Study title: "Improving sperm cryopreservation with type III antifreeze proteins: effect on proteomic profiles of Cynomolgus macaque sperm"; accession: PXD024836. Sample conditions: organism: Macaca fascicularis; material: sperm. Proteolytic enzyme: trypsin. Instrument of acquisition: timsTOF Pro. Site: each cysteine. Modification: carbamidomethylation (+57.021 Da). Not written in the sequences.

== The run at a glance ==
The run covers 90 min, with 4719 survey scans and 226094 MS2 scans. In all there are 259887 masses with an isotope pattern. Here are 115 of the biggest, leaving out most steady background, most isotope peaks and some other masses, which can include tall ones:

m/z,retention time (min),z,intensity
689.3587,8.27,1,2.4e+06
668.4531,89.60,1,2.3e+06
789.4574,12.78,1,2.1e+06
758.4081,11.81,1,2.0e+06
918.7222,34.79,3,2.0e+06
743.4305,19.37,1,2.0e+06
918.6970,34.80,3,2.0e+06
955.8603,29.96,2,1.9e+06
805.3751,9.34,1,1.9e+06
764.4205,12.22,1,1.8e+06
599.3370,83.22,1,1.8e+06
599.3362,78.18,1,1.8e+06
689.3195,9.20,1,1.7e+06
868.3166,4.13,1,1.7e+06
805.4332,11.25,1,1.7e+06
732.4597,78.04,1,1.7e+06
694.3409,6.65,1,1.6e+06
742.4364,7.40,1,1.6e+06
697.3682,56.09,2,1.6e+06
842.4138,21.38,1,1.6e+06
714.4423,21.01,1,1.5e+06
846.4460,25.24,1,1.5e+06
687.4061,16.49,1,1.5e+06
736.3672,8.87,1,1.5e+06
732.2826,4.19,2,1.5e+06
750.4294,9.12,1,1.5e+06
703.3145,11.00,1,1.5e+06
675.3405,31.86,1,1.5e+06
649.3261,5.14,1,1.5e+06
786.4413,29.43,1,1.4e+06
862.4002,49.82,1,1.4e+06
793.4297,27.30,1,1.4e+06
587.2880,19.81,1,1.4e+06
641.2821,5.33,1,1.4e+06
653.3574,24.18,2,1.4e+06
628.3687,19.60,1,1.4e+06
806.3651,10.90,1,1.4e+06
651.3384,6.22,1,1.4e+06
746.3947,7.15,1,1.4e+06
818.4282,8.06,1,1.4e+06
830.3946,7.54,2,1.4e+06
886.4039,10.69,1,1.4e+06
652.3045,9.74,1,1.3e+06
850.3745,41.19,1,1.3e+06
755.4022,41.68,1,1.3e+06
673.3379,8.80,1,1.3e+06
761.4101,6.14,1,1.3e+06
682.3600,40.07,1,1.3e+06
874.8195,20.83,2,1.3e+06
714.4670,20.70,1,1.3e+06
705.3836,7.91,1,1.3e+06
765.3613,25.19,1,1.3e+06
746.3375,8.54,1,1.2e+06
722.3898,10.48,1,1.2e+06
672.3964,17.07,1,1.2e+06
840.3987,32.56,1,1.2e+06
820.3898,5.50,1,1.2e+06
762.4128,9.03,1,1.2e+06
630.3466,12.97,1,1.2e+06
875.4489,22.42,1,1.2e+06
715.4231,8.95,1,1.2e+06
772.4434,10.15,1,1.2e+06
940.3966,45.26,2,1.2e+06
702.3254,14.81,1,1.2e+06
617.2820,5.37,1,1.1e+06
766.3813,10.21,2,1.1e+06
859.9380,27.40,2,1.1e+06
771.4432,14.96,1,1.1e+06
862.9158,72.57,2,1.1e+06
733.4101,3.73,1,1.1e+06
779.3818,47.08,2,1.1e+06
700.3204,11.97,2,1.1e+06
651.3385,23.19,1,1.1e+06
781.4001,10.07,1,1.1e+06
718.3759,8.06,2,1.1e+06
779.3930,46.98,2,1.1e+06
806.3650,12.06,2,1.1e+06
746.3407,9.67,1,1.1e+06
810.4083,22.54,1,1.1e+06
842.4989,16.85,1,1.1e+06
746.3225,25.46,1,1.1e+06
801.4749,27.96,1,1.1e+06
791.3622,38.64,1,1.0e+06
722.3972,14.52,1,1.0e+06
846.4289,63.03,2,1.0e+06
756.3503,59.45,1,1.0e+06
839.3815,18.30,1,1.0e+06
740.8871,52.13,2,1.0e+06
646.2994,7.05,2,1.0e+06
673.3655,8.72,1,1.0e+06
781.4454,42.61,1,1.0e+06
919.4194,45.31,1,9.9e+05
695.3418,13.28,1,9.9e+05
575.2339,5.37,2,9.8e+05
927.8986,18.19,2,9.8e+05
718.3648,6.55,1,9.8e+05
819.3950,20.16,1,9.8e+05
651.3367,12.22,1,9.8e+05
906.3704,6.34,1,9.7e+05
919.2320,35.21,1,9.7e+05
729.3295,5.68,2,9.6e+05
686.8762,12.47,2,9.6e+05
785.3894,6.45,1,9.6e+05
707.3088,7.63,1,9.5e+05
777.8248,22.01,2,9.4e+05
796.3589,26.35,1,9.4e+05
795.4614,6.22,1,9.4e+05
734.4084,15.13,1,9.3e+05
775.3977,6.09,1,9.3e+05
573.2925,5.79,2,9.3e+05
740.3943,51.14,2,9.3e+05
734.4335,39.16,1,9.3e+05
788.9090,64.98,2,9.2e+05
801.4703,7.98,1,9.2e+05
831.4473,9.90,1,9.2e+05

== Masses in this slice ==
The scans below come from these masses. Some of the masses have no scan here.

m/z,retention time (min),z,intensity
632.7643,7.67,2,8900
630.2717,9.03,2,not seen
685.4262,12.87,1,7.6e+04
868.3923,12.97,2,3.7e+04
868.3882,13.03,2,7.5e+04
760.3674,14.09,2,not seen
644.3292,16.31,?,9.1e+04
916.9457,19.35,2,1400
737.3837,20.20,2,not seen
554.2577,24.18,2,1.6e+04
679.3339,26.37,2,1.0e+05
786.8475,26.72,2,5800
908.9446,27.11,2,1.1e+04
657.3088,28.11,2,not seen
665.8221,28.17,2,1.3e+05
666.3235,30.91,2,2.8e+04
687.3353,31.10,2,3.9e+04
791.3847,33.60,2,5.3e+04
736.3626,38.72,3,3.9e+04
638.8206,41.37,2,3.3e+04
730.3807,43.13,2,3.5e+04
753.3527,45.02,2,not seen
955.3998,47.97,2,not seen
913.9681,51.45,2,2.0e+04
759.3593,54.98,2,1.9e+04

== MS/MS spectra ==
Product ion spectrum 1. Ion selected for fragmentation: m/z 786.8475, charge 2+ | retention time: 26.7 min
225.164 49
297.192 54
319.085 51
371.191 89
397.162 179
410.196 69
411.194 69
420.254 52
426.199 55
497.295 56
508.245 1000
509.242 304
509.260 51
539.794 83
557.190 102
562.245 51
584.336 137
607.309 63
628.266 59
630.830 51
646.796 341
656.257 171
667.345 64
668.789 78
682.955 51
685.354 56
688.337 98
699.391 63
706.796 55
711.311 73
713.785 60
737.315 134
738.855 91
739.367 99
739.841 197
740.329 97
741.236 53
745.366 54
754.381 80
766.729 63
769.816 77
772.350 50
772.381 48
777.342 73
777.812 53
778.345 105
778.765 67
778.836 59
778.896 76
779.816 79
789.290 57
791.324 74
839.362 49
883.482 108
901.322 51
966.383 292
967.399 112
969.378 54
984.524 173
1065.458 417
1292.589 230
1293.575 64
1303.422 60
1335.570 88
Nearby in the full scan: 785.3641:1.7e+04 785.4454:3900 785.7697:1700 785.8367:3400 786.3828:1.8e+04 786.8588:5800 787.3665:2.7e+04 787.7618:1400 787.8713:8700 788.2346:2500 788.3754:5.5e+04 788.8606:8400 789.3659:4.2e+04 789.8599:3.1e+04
Candidate: VHCCVYFVPPTGH - 0.99
Peak annotations: 397.16 [b3], 411.19 [y4], 508.25 [y5], 557.19 [b4], 607.31 [y6], 628.27 [a5], 656.26 [b5], 668.79 [y11++], 737.32 [y12++], 754.38 [y7], 778.35 [precursor-NH3++], 966.38 [b7], 1065.46 [b8]

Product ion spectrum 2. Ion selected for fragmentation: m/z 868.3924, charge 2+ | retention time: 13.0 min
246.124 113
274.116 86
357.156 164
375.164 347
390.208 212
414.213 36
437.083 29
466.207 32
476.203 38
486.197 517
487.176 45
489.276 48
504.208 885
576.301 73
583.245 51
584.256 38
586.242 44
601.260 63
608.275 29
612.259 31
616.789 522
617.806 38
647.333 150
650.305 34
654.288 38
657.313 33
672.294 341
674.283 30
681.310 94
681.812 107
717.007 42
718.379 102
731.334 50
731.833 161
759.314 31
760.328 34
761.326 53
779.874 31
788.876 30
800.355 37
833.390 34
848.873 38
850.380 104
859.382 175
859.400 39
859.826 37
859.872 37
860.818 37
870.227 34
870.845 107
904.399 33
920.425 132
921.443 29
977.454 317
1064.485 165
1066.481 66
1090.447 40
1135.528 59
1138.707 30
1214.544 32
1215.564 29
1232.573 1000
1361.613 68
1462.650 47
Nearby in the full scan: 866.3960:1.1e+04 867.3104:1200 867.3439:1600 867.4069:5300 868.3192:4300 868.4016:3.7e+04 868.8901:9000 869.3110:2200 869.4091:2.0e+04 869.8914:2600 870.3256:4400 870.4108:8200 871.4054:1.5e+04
Candidate: CLTEPASGSDAASVQSR - 0.99
Peak annotations: 246.12 [a2], 274.12 [b2], 357.16 [b3-H2O], 375.16 [b3], 390.21 [y3], 486.20 [b4-H2O], 489.28 [y4], 504.21 [b4], 576.30 [y5], 583.25 [b5-H2O], 601.26 [b5], 608.28 [y13-NH3++], 616.79 [y13++], 647.33 [y6], 654.29 [b6-H2O], 672.29 [b6], 681.31 [y14++], 681.81 [y14++ M+1], 718.38 [y7], 731.33 [a7], 731.83 [y15++], 759.31 [b7], 779.87 [y16-NH3++], 833.39 [y8], 859.38 [precursor-H2O++], 859.87 [precursor-NH3++], 920.43 [y9], 977.45 [y10], 1064.49 [y11], 1135.53 [y12], 1232.57 [y13], 1361.61 [y14], 1462.65 [y15]

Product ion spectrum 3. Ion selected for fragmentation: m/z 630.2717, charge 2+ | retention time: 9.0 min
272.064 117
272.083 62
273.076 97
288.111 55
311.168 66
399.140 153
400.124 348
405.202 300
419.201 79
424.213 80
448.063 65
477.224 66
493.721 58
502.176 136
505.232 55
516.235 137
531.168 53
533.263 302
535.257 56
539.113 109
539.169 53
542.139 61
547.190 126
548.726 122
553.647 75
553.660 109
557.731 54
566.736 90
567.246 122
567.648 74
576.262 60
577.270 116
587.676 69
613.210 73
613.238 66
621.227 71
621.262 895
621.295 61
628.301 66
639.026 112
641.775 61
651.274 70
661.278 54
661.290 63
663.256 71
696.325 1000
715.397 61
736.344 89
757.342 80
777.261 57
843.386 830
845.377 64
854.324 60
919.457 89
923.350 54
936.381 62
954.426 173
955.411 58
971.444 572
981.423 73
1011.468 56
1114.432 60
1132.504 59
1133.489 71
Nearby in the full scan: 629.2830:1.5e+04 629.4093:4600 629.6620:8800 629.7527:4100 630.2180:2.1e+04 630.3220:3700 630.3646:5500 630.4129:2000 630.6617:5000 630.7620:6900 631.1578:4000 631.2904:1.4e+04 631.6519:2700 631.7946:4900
Candidate: QCQFYQTER - 0.99
Peak annotations: 272.06 [b2-NH3], 399.14 [b3-H2O], 400.12 [b3-NH3], 405.20 [y3], 477.22 [y7-H2O++], 516.24 [y4-NH3], 533.26 [y4], 547.19 [b4-NH3], 557.73 [y8-NH3++], 567.25 [internal QFYQ], 621.26 [precursor-H2O++], 696.33 [y5], 843.39 [y6], 954.43 [y7-NH3], 971.44 [y7], 1114.43 [y8-NH3]

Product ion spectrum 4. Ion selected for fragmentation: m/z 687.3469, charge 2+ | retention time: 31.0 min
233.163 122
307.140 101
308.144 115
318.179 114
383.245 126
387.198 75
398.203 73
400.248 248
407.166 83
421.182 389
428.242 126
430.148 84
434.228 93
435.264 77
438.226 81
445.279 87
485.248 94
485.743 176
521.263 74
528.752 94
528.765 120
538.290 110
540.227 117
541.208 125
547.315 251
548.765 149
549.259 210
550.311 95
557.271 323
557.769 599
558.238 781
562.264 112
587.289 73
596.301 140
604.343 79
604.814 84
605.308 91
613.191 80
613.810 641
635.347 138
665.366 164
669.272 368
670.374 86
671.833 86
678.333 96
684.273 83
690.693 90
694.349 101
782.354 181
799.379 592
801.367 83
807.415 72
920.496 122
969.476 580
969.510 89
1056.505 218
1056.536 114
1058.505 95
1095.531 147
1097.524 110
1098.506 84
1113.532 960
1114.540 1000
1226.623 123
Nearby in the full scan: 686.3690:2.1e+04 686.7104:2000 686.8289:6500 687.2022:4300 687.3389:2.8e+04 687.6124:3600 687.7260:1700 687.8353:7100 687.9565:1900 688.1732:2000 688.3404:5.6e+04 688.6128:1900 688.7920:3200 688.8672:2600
Candidate: FLGSGLLQHNCK - 0.99
Peak annotations: 233.16 [a2], 307.14 [y2], 318.18 [b3], 387.20 [b4-H2O], 421.18 [y3], 485.25 [y8++], 528.77 [y9++], 540.23 [y4-H2O], 541.21 [y4-NH3], 548.77 [y10-NH3++], 557.27 [y10++], 558.24 [y4], 604.81 [y11-H2O++], 605.31 [y11-NH3++], 613.81 [y11++], 669.27 [y5-NH3], 670.37 [b7-H2O], 678.33 [precursor-H2O++], 782.35 [y6-NH3], 799.38 [y6], 969.48 [y8], 1056.51 [y9], 1095.53 [y10-H2O], 1113.53 [y10], 1114.54 [y10 M+1], 1226.62 [y11]

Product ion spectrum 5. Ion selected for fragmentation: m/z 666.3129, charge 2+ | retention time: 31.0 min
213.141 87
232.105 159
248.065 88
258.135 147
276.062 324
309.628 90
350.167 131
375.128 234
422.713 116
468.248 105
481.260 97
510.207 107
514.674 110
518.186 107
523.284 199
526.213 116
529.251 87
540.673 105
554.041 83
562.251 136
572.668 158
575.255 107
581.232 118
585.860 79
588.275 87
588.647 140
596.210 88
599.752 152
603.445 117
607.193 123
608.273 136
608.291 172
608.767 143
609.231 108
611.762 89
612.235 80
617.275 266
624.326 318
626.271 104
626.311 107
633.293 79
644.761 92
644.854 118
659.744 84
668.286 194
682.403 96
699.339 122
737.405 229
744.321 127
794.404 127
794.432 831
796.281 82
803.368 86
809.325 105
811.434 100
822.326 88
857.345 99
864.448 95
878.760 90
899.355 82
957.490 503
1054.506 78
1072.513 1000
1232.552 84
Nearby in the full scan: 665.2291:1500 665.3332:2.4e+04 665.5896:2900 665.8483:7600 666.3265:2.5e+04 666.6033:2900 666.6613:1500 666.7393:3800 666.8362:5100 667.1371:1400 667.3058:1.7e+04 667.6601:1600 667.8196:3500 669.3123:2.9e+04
Candidate: VCN[+0.9840]YGLTFTQK - 0.99
Peak annotations: 232.11 [a2], 350.17 [internal TFT], 375.13 [b3], 523.28 [y4], 608.27 [y10-NH3++], 624.33 [y5], 737.41 [y6], 794.43 [y7], 809.33 [b7], 957.49 [y8], 1054.51 [y9-H2O], 1072.51 [y9], 1232.55 [y10]

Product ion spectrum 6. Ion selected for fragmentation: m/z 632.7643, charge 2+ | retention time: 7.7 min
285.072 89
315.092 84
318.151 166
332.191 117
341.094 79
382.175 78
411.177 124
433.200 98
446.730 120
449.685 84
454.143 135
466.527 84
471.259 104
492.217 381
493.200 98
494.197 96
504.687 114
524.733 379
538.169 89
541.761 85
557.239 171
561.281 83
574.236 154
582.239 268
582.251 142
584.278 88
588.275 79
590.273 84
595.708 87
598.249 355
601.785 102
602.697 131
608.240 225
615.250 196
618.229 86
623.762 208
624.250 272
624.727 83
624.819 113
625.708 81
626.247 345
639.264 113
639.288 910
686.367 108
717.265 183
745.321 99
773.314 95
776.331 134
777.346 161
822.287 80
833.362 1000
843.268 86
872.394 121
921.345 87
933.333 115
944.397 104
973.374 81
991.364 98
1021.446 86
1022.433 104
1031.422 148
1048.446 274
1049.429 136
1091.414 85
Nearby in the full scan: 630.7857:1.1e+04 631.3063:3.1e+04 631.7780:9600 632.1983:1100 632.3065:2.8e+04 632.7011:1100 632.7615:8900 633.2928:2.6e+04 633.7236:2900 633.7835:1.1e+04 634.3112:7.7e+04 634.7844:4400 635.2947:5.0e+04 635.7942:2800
Candidate: TDSQGHFCGQK - 0.99
Peak annotations: 332.19 [y3], 492.22 [y4], 524.73 [y9++], 582.25 [y10++], 598.25 [a6], 608.24 [b6-H2O], 623.76 [precursor-H2O++], 624.25 [precursor-NH3++], 626.25 [b6], 639.29 [y5], 745.32 [a7], 773.31 [b7], 776.33 [y6], 833.36 [y7], 933.33 [b8], 944.40 [y8-NH3], 1031.42 [y9-NH3], 1048.45 [y9]

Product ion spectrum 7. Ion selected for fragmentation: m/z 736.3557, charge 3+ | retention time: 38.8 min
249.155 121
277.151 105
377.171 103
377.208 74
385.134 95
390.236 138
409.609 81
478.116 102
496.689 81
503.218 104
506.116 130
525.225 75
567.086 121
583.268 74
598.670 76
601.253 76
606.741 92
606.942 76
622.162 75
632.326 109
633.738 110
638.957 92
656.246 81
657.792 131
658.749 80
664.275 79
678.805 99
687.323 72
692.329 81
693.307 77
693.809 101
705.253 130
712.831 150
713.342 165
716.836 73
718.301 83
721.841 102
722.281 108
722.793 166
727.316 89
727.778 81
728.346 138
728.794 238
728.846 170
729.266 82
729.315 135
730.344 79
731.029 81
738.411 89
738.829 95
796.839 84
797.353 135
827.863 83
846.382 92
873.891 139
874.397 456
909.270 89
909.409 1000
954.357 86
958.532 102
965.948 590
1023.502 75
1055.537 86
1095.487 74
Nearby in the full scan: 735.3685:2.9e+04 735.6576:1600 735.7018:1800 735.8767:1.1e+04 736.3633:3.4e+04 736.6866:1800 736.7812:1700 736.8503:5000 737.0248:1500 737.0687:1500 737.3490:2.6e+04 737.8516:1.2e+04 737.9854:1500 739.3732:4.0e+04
Candidate: YLIAGVNYGGHVTDDWDRR - 0.90
Peak annotations: 249.16 [a2], 277.15 [b2], 390.24 [b3], 632.33 [y4], 721.84 [b14-H2O++], 730.34 [precursor-H2O+++], 738.83 [y12++], 873.89 [y15++], 909.41 [y16++], 965.95 [y17++]

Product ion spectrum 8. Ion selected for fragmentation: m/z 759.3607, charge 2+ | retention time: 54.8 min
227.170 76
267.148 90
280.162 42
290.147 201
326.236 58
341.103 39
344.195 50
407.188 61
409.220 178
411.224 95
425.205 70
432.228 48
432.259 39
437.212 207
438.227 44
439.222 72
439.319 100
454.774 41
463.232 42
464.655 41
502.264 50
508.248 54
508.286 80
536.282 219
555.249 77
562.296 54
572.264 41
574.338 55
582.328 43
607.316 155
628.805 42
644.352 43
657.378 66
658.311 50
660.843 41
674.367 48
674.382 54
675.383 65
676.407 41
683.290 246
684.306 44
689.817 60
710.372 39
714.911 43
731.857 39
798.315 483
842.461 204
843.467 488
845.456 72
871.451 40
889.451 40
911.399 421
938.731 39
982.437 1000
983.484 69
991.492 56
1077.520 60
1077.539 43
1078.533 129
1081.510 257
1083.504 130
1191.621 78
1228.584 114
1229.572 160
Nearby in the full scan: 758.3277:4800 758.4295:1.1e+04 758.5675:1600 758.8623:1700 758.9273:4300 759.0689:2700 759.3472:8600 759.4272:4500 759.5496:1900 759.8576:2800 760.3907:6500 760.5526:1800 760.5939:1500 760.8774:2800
Candidate: AAFFVALDEESYR - 0.99
Peak annotations: 290.15 [b3], 409.22 [a4], 425.21 [y3], 437.21 [b4], 508.29 [a5], 536.28 [b5], 607.32 [b6], 683.29 [y5], 798.32 [y6], 911.40 [y7], 982.44 [y8], 1081.51 [y9], 1228.58 [y10]

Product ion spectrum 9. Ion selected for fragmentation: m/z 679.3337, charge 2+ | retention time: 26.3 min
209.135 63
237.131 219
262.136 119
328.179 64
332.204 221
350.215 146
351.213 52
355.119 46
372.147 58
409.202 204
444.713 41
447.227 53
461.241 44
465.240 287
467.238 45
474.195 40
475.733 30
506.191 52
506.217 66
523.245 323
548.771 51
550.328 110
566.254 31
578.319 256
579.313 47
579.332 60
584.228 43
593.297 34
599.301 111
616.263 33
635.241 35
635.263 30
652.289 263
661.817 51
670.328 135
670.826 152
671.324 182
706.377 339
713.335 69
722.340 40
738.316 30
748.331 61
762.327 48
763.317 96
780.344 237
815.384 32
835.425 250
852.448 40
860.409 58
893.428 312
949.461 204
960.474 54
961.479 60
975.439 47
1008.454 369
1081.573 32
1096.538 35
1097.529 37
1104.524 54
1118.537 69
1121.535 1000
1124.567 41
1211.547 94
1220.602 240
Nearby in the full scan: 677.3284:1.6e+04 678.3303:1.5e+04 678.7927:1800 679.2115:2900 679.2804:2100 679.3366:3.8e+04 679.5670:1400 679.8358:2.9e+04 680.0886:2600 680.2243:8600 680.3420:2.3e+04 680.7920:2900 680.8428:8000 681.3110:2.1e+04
Candidate: HVLDLQENFDK - 0.99
Peak annotations: 209.14 [a2], 237.13 [b2], 262.14 [y2], 332.20 [b3-H2O], 350.22 [b3], 372.15 [internal QEN], 409.20 [y3], 447.23 [b4-H2O], 465.24 [b4], 506.22 [y4-NH3], 523.25 [y4], 548.77 [b9++], 550.33 [a5], 578.32 [b5], 635.26 [y5-NH3], 652.29 [y5], 670.33 [precursor-H2O++], 670.83 [precursor-NH3++], 671.32 [precursor-NH3++ M+1], 706.38 [b6], 762.33 [y6-H2O], 763.32 [y6-NH3], 780.34 [y6], 835.43 [b7], 893.43 [y7], 949.46 [b8], 1008.45 [y8], 1096.54 [b9], 1104.52 [y9-NH3], 1121.54 [y9], 1211.55 [b10], 1220.60 [y10]

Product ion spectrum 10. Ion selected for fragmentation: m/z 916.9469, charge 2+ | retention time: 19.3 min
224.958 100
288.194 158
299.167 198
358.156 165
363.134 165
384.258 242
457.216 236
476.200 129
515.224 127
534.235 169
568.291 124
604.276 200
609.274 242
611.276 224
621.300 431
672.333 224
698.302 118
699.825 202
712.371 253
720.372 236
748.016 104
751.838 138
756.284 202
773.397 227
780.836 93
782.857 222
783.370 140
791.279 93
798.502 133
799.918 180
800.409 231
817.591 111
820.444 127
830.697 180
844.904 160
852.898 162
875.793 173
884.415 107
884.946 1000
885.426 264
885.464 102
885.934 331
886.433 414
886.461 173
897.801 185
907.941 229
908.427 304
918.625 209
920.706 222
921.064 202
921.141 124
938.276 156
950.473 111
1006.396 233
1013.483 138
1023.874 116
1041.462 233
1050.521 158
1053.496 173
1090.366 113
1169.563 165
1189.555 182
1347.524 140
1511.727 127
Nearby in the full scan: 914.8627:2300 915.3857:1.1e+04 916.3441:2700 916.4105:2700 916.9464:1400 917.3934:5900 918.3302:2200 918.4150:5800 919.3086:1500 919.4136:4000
Candidate: SM[+15.9949]QLGLHTQTVSCLNK - 0.90
Peak annotations: 363.13 [b3], 515.22 [b5-H2O], 604.28 [y5-NH3], 621.30 [y5], 720.37 [y6], 783.37 [b7], 799.92 [y14++], 884.42 [b8], 884.95 [precursor-CH4SO++], 907.94 [precursor-H2O++], 908.43 [precursor-NH3++], 1050.52 [y9], 1169.56 [y10-H2O]

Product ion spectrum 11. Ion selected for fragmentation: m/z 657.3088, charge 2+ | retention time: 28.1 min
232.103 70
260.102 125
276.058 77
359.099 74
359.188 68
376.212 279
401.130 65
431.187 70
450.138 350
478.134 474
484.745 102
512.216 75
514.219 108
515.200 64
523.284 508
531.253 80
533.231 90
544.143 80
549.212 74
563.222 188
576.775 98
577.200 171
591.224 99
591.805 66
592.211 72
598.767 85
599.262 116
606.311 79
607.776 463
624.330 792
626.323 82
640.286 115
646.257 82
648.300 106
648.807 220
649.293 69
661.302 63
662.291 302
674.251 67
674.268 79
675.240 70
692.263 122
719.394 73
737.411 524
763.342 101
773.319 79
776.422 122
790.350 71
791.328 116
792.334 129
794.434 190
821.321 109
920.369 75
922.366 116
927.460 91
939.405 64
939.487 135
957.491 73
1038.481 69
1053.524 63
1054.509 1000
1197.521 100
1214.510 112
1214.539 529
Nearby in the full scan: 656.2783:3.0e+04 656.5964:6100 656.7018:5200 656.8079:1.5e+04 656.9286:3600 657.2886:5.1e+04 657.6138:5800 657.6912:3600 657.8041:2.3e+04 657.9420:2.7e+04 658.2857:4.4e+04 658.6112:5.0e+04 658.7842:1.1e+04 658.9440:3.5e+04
Relative to scan 5, this peptide measures about 18.01 Da lighter. The peaks in common include scan 5's y4, y5, y6, y7 and y8. Shifted by that mass: that scan's b7 to 791.33, y9 to 1054.51, y10 to 1214.54.
Candidate: VCN[-17.0265]YGLTFTQK - 0.90
Peak annotations: 260.10 [b2], 359.19 [y3-NH3], 376.21 [y3], 431.19 [internal N[-17.0265]YGL], 478.13 [internal CN[-17.0265]YG], 523.28 [y4], 577.20 [b5], 598.77 [y10-H2O++], 599.26 [y10-NH3++], 606.31 [y5-H2O], 607.78 [y10++], 624.33 [y5], 648.30 [precursor-H2O++], 719.39 [y6-H2O], 737.41 [y6], 773.32 [b7-H2O], 776.42 [y7-H2O], 791.33 [b7], 794.43 [y7], 939.49 [y8-H2O], 957.49 [y8], 1054.51 [y9], 1197.52 [y10-NH3], 1214.54 [y10]

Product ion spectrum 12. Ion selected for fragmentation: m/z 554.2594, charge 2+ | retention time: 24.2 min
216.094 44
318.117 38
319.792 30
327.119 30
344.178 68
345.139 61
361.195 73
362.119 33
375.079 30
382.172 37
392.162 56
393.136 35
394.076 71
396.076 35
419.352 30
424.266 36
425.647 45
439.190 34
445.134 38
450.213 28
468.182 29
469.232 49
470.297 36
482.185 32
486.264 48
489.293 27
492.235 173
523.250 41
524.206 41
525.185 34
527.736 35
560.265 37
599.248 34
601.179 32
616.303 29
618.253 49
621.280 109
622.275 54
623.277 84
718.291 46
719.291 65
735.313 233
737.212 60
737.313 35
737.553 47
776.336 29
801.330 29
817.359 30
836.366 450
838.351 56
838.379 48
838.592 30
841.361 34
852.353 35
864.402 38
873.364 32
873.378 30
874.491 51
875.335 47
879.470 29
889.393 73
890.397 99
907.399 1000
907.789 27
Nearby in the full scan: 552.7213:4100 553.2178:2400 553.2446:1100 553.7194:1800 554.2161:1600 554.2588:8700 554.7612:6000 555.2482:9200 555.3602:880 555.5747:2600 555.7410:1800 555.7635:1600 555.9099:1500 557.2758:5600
Candidate: SLATNEMWR - 0.99
Peak annotations: 216.09 [internal TN], 344.18 [y2-NH3], 345.14 [internal TNE], 361.20 [y2], 469.23 [b5-H2O], 492.24 [y3], 616.30 [b6], 621.28 [y4], 718.29 [y5-NH3], 735.31 [y5], 836.37 [y6], 889.39 [y7-H2O], 890.40 [y7-NH3], 907.40 [y7]

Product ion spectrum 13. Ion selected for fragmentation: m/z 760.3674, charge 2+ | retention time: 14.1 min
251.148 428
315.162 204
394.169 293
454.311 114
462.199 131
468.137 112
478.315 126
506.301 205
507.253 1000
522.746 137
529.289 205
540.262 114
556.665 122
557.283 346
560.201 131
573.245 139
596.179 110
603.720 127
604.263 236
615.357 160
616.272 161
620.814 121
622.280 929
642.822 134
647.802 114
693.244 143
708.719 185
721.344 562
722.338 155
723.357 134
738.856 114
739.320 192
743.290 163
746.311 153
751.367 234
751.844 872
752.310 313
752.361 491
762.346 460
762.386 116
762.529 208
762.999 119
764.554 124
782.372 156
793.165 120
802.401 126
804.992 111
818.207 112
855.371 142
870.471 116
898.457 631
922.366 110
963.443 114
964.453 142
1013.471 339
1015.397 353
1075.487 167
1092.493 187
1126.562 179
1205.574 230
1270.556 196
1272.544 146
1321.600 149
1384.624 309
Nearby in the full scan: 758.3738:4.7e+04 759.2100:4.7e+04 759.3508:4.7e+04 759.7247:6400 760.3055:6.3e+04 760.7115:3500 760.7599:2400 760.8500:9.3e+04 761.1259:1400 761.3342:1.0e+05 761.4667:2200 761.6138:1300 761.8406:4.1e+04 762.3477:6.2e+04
Candidate: KADLENQVDLCSK - 0.99
Peak annotations: 315.16 [b3], 394.17 [y3], 507.25 [y4], 529.29 [a5], 540.26 [b5-NH3], 557.28 [b5], 604.26 [y5-H2O], 622.28 [y5], 721.34 [y6], 751.37 [precursor-H2O++], 751.84 [precursor-NH3++], 782.37 [b7-NH3], 898.46 [b8], 963.44 [y8], 1013.47 [b9], 1092.49 [y9], 1126.56 [b10], 1205.57 [y10]

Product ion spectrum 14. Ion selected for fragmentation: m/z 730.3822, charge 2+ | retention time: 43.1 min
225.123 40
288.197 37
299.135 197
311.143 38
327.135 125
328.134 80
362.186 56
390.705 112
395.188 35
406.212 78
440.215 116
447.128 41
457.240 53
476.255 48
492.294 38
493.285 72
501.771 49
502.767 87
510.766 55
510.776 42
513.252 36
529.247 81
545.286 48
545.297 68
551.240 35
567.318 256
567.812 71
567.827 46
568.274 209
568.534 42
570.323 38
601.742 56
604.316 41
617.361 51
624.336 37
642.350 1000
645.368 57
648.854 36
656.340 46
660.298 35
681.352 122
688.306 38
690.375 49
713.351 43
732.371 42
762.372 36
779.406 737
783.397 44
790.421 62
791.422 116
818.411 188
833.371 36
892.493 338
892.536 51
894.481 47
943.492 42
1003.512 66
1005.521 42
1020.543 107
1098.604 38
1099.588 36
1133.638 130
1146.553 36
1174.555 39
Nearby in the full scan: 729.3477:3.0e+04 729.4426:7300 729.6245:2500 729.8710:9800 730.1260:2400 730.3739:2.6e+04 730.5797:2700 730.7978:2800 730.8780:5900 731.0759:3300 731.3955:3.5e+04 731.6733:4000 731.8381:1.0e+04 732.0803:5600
Candidate: YYLQIHPQELR - 0.99
Peak annotations: 288.20 [y2], 299.14 [a2], 327.14 [b2], 440.22 [b3], 476.26 [internal QIHP], 501.77 [y8-H2O++], 510.78 [y8++], 513.25 [b8-H2O++], 545.30 [y4], 551.24 [b4-NH3], 567.32 [y9++], 568.27 [b4], 624.34 [y5-H2O], 642.35 [y5], 648.85 [y10++], 681.35 [b5], 762.37 [y6-NH3], 779.41 [y6], 790.42 [a6], 818.41 [b6], 892.49 [y7], 1003.51 [y8-NH3], 1020.54 [y8], 1133.64 [y9]

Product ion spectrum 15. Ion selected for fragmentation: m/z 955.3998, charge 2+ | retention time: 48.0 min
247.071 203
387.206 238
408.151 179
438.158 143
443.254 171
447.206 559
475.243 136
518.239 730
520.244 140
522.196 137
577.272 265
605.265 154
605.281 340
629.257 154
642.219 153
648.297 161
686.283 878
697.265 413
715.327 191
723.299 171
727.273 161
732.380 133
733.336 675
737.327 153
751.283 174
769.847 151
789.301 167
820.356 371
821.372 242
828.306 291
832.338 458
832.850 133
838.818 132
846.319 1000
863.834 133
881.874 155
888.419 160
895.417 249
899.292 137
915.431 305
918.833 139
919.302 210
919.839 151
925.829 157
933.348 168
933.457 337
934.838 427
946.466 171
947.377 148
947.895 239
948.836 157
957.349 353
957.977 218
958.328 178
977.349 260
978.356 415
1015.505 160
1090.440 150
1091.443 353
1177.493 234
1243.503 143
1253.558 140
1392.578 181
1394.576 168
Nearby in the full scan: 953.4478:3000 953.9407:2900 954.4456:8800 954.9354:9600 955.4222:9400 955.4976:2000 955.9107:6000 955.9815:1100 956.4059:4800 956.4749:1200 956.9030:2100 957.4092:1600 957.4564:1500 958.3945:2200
Candidate: AIMMASQSLMCGHQDVM - 0.99
Peak annotations: 447.21 [b4], 518.24 [b5], 605.28 [b6], 629.26 [y5], 686.28 [y6], 715.33 [b7-H2O], 723.30 [y13-H2O++], 733.34 [b7], 789.30 [y14-NH3++], 820.36 [b8], 828.31 [y7-H2O], 846.32 [y7], 915.43 [b9-H2O], 933.46 [b9], 977.35 [y8], 1090.44 [y9], 1177.49 [y10], 1392.58 [y12]

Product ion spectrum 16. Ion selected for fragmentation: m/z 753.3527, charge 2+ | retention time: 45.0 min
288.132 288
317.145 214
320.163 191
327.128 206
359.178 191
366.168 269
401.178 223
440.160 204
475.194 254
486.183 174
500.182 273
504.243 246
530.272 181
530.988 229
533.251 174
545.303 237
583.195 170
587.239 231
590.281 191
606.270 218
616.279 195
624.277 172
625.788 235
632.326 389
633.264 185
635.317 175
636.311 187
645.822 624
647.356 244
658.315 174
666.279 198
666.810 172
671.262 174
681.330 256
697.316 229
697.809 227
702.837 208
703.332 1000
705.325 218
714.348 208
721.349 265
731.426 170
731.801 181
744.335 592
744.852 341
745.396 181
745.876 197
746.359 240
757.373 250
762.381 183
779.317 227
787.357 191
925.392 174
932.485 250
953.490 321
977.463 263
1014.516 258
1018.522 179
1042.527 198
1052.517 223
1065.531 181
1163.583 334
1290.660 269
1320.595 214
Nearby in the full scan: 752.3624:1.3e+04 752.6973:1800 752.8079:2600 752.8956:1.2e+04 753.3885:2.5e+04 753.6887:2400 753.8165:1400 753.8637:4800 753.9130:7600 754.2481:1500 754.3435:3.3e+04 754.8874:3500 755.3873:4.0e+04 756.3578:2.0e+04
Candidate: no peptide assigned

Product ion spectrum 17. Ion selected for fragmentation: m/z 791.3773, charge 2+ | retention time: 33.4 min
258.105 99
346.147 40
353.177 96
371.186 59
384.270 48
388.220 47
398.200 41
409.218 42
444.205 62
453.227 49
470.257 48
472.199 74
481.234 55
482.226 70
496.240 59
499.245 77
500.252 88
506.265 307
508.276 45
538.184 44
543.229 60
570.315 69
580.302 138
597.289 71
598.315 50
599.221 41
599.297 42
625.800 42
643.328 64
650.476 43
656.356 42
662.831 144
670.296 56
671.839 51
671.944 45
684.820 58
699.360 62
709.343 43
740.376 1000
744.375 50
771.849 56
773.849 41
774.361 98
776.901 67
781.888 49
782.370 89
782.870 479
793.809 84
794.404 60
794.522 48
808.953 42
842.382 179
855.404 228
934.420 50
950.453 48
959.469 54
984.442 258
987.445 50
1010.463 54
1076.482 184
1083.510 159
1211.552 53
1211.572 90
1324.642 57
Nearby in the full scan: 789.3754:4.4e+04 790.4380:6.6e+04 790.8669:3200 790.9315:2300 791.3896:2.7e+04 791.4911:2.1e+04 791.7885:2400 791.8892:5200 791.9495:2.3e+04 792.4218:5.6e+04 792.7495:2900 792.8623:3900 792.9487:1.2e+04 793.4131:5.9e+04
Candidate: EQLQVEDPHPSFR - 0.99
Peak annotations: 258.11 [b2], 353.18 [b3-H2O], 371.19 [b3], 409.22 [y3], 470.26 [internal LQVE], 472.20 [internal QVED], 481.23 [b4-H2O], 482.23 [b4-NH3], 499.25 [b4], 506.27 [y4], 570.32 [a5], 580.30 [b5-H2O], 597.29 [y10-H2O++], 598.32 [b5], 643.33 [y5], 662.83 [y11++], 709.34 [b6-H2O], 740.38 [y6], 782.37 [precursor-H2O++], 782.87 [precursor-NH3++], 842.38 [b7], 855.40 [y7], 984.44 [y8], 1076.48 [b9], 1083.51 [y9], 1211.57 [y10], 1324.64 [y11]

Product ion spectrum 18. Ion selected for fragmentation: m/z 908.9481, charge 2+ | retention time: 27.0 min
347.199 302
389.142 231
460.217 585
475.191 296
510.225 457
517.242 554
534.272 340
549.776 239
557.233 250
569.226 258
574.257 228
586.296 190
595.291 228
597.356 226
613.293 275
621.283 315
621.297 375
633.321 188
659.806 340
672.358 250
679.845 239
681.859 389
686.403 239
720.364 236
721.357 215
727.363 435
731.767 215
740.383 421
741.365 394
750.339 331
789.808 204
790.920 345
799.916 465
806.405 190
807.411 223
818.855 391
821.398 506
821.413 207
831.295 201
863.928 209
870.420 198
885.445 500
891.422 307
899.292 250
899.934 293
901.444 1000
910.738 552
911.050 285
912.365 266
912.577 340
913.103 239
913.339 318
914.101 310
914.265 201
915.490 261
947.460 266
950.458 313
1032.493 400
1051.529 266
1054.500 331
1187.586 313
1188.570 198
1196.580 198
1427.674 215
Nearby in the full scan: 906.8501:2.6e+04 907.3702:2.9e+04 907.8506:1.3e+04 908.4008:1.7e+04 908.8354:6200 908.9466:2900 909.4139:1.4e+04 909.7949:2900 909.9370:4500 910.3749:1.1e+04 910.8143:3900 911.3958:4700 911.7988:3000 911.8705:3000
Against scan 10, the neutral mass is about 16.00 Da lighter. Recurring here: that scan's y5, y6 and y14++.
Candidate: SMQLGLHTQTVSCLNK - 0.99
Peak annotations: 460.22 [b4], 475.19 [internal SCLN], 517.24 [b5], 534.27 [y4], 613.29 [b6-NH3], 621.30 [y5], 633.32 [b12-H2O++], 720.36 [y6], 727.36 [y13-NH3++], 790.92 [y14-H2O++], 799.92 [y14++], 821.41 [y7], 899.93 [precursor-H2O++], 1032.49 [y9-H2O], 1187.59 [y10], 1196.58 [b11]

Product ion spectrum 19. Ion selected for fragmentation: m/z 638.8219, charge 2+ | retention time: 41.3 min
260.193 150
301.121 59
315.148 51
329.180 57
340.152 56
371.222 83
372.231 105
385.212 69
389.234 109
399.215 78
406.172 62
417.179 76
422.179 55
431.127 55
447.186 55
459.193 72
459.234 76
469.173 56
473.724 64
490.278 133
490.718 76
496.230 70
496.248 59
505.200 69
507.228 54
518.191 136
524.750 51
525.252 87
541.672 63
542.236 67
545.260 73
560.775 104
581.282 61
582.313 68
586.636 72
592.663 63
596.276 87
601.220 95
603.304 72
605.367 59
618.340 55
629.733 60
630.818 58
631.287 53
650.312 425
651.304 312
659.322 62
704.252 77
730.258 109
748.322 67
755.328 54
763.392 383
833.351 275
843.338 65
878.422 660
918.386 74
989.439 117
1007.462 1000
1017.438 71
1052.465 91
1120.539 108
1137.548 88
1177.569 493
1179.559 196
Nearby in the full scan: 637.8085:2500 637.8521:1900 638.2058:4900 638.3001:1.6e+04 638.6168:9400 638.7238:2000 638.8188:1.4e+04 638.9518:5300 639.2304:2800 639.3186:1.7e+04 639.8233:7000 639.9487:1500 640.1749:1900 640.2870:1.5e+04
Candidate: VGIEDICTEIK - 0.99
Peak annotations: 260.19 [y2], 371.22 [y3-H2O], 389.23 [y3], 399.22 [b4], 490.28 [y4], 496.23 [b5-H2O], 560.78 [y9++], 650.31 [y5], 763.39 [y6], 878.42 [y7], 989.44 [y8-H2O], 1007.46 [y8], 1017.44 [b9], 1120.54 [y9], 1177.57 [y10]

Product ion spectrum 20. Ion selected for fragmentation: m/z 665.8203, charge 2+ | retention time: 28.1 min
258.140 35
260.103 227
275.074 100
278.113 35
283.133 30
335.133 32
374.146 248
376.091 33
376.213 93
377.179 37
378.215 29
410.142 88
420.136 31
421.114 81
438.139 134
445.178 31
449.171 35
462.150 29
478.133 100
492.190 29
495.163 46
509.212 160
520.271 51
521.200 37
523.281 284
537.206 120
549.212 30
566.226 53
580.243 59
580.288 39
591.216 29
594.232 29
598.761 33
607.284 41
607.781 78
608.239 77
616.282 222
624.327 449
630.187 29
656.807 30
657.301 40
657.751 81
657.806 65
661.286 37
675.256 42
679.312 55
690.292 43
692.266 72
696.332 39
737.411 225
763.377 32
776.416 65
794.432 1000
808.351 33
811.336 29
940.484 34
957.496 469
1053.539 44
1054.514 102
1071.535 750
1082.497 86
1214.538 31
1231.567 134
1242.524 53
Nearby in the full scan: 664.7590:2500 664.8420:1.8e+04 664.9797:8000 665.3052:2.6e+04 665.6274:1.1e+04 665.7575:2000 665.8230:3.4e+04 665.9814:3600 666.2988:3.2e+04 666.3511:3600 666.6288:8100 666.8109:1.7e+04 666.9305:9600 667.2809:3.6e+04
Compared with scan 5, the neutral mass is about 0.99 Da lighter. The peaks in common include scan 5's y4, y5, y6, y7 and y8. Shifted by that mass: that scan's b3 to 374.15, b7 to 808.35, y9 to 1071.54, y10 to 1231.57.
Candidate: VCNYGLTFTQK - 0.99
Peak annotations: 258.14 [y2-NH3], 260.10 [b2], 335.13 [internal NYG], 374.15 [b3], 376.21 [y3], 377.18 [internal FTQ], 438.14 [internal CNY], 495.16 [internal CNYG], 509.21 [a4], 523.28 [y4], 537.21 [b4], 594.23 [b5], 607.28 [y10-H2O++], 607.78 [y10-NH3++], 616.28 [y10++], 624.33 [y5], 656.81 [precursor-H2O++], 657.30 [precursor-NH3++], 690.29 [b6-NH3], 737.41 [y6], 776.42 [y7-H2O], 794.43 [y7], 808.35 [b7], 957.50 [y8], 1053.54 [y9-H2O], 1054.51 [y9-NH3], 1071.54 [y9], 1214.54 [y10-NH3], 1231.57 [y10]

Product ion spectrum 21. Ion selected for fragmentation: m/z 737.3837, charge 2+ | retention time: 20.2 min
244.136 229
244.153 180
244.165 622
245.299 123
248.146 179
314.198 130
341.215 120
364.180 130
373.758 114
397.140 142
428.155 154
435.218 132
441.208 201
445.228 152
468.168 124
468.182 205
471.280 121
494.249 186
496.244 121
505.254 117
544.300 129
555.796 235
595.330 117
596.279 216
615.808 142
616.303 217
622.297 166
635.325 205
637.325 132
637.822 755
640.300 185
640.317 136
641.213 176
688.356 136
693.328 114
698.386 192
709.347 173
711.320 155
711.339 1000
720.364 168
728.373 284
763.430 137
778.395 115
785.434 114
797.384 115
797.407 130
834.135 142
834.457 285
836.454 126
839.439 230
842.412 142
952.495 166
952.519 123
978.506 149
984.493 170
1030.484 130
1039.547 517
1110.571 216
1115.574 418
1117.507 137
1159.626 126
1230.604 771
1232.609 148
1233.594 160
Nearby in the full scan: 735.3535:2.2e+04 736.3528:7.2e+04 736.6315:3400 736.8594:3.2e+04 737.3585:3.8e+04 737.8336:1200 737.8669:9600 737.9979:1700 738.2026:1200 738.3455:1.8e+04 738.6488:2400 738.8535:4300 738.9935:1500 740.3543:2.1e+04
Candidate: LSYASLKAGSHDPK - 0.99
Peak annotations: 244.17 [y2], 364.18 [b3], 435.22 [b4], 496.24 [y4], 555.80 [y11++], 615.81 [b12++], 622.30 [y6-H2O], 635.33 [b6], 637.33 [y12++], 640.30 [y6], 693.33 [y7-H2O], 711.34 [y7], 728.37 [precursor-H2O++], 763.43 [b7], 834.46 [b8], 839.44 [y8], 952.52 [y9], 978.51 [b10], 1039.55 [y10], 1110.57 [y11], 1115.57 [b11], 1230.60 [b12]

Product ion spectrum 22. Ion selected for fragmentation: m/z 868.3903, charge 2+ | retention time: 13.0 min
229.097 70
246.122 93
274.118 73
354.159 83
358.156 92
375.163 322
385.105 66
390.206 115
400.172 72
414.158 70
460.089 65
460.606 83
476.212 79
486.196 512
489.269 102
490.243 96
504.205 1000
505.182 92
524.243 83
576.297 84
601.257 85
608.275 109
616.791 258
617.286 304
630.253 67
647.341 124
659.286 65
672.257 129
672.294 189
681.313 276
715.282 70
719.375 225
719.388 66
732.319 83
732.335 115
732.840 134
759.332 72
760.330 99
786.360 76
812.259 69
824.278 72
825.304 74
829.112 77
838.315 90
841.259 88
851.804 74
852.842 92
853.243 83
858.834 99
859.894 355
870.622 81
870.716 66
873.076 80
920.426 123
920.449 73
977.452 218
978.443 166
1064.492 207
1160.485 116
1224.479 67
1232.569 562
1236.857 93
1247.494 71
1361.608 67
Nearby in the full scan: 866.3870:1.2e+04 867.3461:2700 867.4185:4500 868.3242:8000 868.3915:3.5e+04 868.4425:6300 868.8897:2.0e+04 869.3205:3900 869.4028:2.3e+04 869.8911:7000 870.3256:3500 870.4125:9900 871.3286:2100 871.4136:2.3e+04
Same precursor as scan 2 and at about the same time. Recurring here: scan 2's y5, y6, y10, y11, y13, y13++, y14 and y14++.
Candidate: CLTEPASGSDAASVQSR - 0.99
Peak annotations: 246.12 [a2], 274.12 [b2], 375.16 [b3], 390.21 [y3], 476.21 [a4], 486.20 [b4-H2O], 489.27 [y4], 504.21 [b4], 524.24 [y11-NH3++], 576.30 [y5], 601.26 [b5], 608.28 [y13-NH3++], 616.79 [y13++], 647.34 [y6], 672.29 [b6], 681.31 [y14++], 759.33 [b7], 920.45 [y9], 977.45 [y10], 1064.49 [y11], 1160.49 [b12], 1232.57 [y13], 1247.49 [b13], 1361.61 [y14]

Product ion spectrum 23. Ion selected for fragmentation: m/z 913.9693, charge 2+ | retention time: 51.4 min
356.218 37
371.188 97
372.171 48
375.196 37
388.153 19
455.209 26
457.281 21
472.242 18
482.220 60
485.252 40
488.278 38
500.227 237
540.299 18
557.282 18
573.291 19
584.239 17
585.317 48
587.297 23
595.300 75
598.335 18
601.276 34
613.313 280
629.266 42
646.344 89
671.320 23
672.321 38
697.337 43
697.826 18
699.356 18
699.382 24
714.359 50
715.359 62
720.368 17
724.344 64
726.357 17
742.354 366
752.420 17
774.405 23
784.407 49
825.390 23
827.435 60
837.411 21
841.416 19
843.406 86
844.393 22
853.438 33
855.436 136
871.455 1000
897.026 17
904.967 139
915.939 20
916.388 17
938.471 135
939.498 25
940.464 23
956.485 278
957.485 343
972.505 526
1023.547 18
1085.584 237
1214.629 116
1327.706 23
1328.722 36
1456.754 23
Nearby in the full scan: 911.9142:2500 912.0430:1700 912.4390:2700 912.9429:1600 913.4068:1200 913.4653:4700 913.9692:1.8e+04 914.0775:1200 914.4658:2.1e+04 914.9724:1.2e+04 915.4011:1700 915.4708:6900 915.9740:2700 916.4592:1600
Candidate: AGELELELTPQGTLAER - 0.50 / AGELELEITPQGTLAER - 0.50
Leucine and isoleucine cannot be told apart here.
Peak annotations under the best match: 371.19 [b4], 372.17 [internal ELE], 375.20 [y3], 482.22 [b5-H2O], 485.25 [internal ELEL], 488.28 [y4], 500.23 [b5], 585.32 [a6], 595.30 [b6-H2O], 613.31 [b6], 646.34 [y6], 714.36 [a7], 720.37 [y13-NH3++], 724.34 [b7-H2O], 742.35 [b7], 774.41 [y7], 841.42 [y15-NH3++], 853.44 [y8-H2O], 855.44 [b8], 871.46 [y8], 904.97 [precursor-H2O++], 938.47 [b9-H2O], 956.49 [b9], 972.51 [y9], 1085.58 [y10], 1214.63 [y11], 1327.71 [y12], 1456.75 [y13]

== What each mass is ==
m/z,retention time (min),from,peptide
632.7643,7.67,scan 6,TDSQGHFCGQK
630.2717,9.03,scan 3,QCQFYQTER
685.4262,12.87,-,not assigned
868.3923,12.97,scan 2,CLTEPASGSDAASVQSR
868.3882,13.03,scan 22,CLTEPASGSDAASVQSR
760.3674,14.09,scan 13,KADLENQVDLCSK
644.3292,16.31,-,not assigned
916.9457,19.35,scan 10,SM[+15.9949]QLGLHTQTVSCLNK
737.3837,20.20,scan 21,LSYASLKAGSHDPK
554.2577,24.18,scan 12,SLATNEMWR
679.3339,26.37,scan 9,HVLDLQENFDK
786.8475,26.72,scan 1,VHCCVYFVPPTGH
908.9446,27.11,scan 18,SMQLGLHTQTVSCLNK
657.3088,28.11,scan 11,VCN[-17.0265]YGLTFTQK
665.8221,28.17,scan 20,VCNYGLTFTQK
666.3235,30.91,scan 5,VCN[+0.9840]YGLTFTQK
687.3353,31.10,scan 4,FLGSGLLQHNCK
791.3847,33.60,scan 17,EQLQVEDPHPSFR
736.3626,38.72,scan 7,YLIAGVNYGGHVTDDWDRR
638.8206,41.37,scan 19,VGIEDICTEIK
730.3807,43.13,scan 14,YYLQIHPQELR
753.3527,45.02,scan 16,not assigned
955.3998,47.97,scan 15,AIMMASQSLMCGHQDVM
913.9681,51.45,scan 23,AGELELELTPQGTLAER (I or L uncertain)
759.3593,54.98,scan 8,AAFFVALDEESYR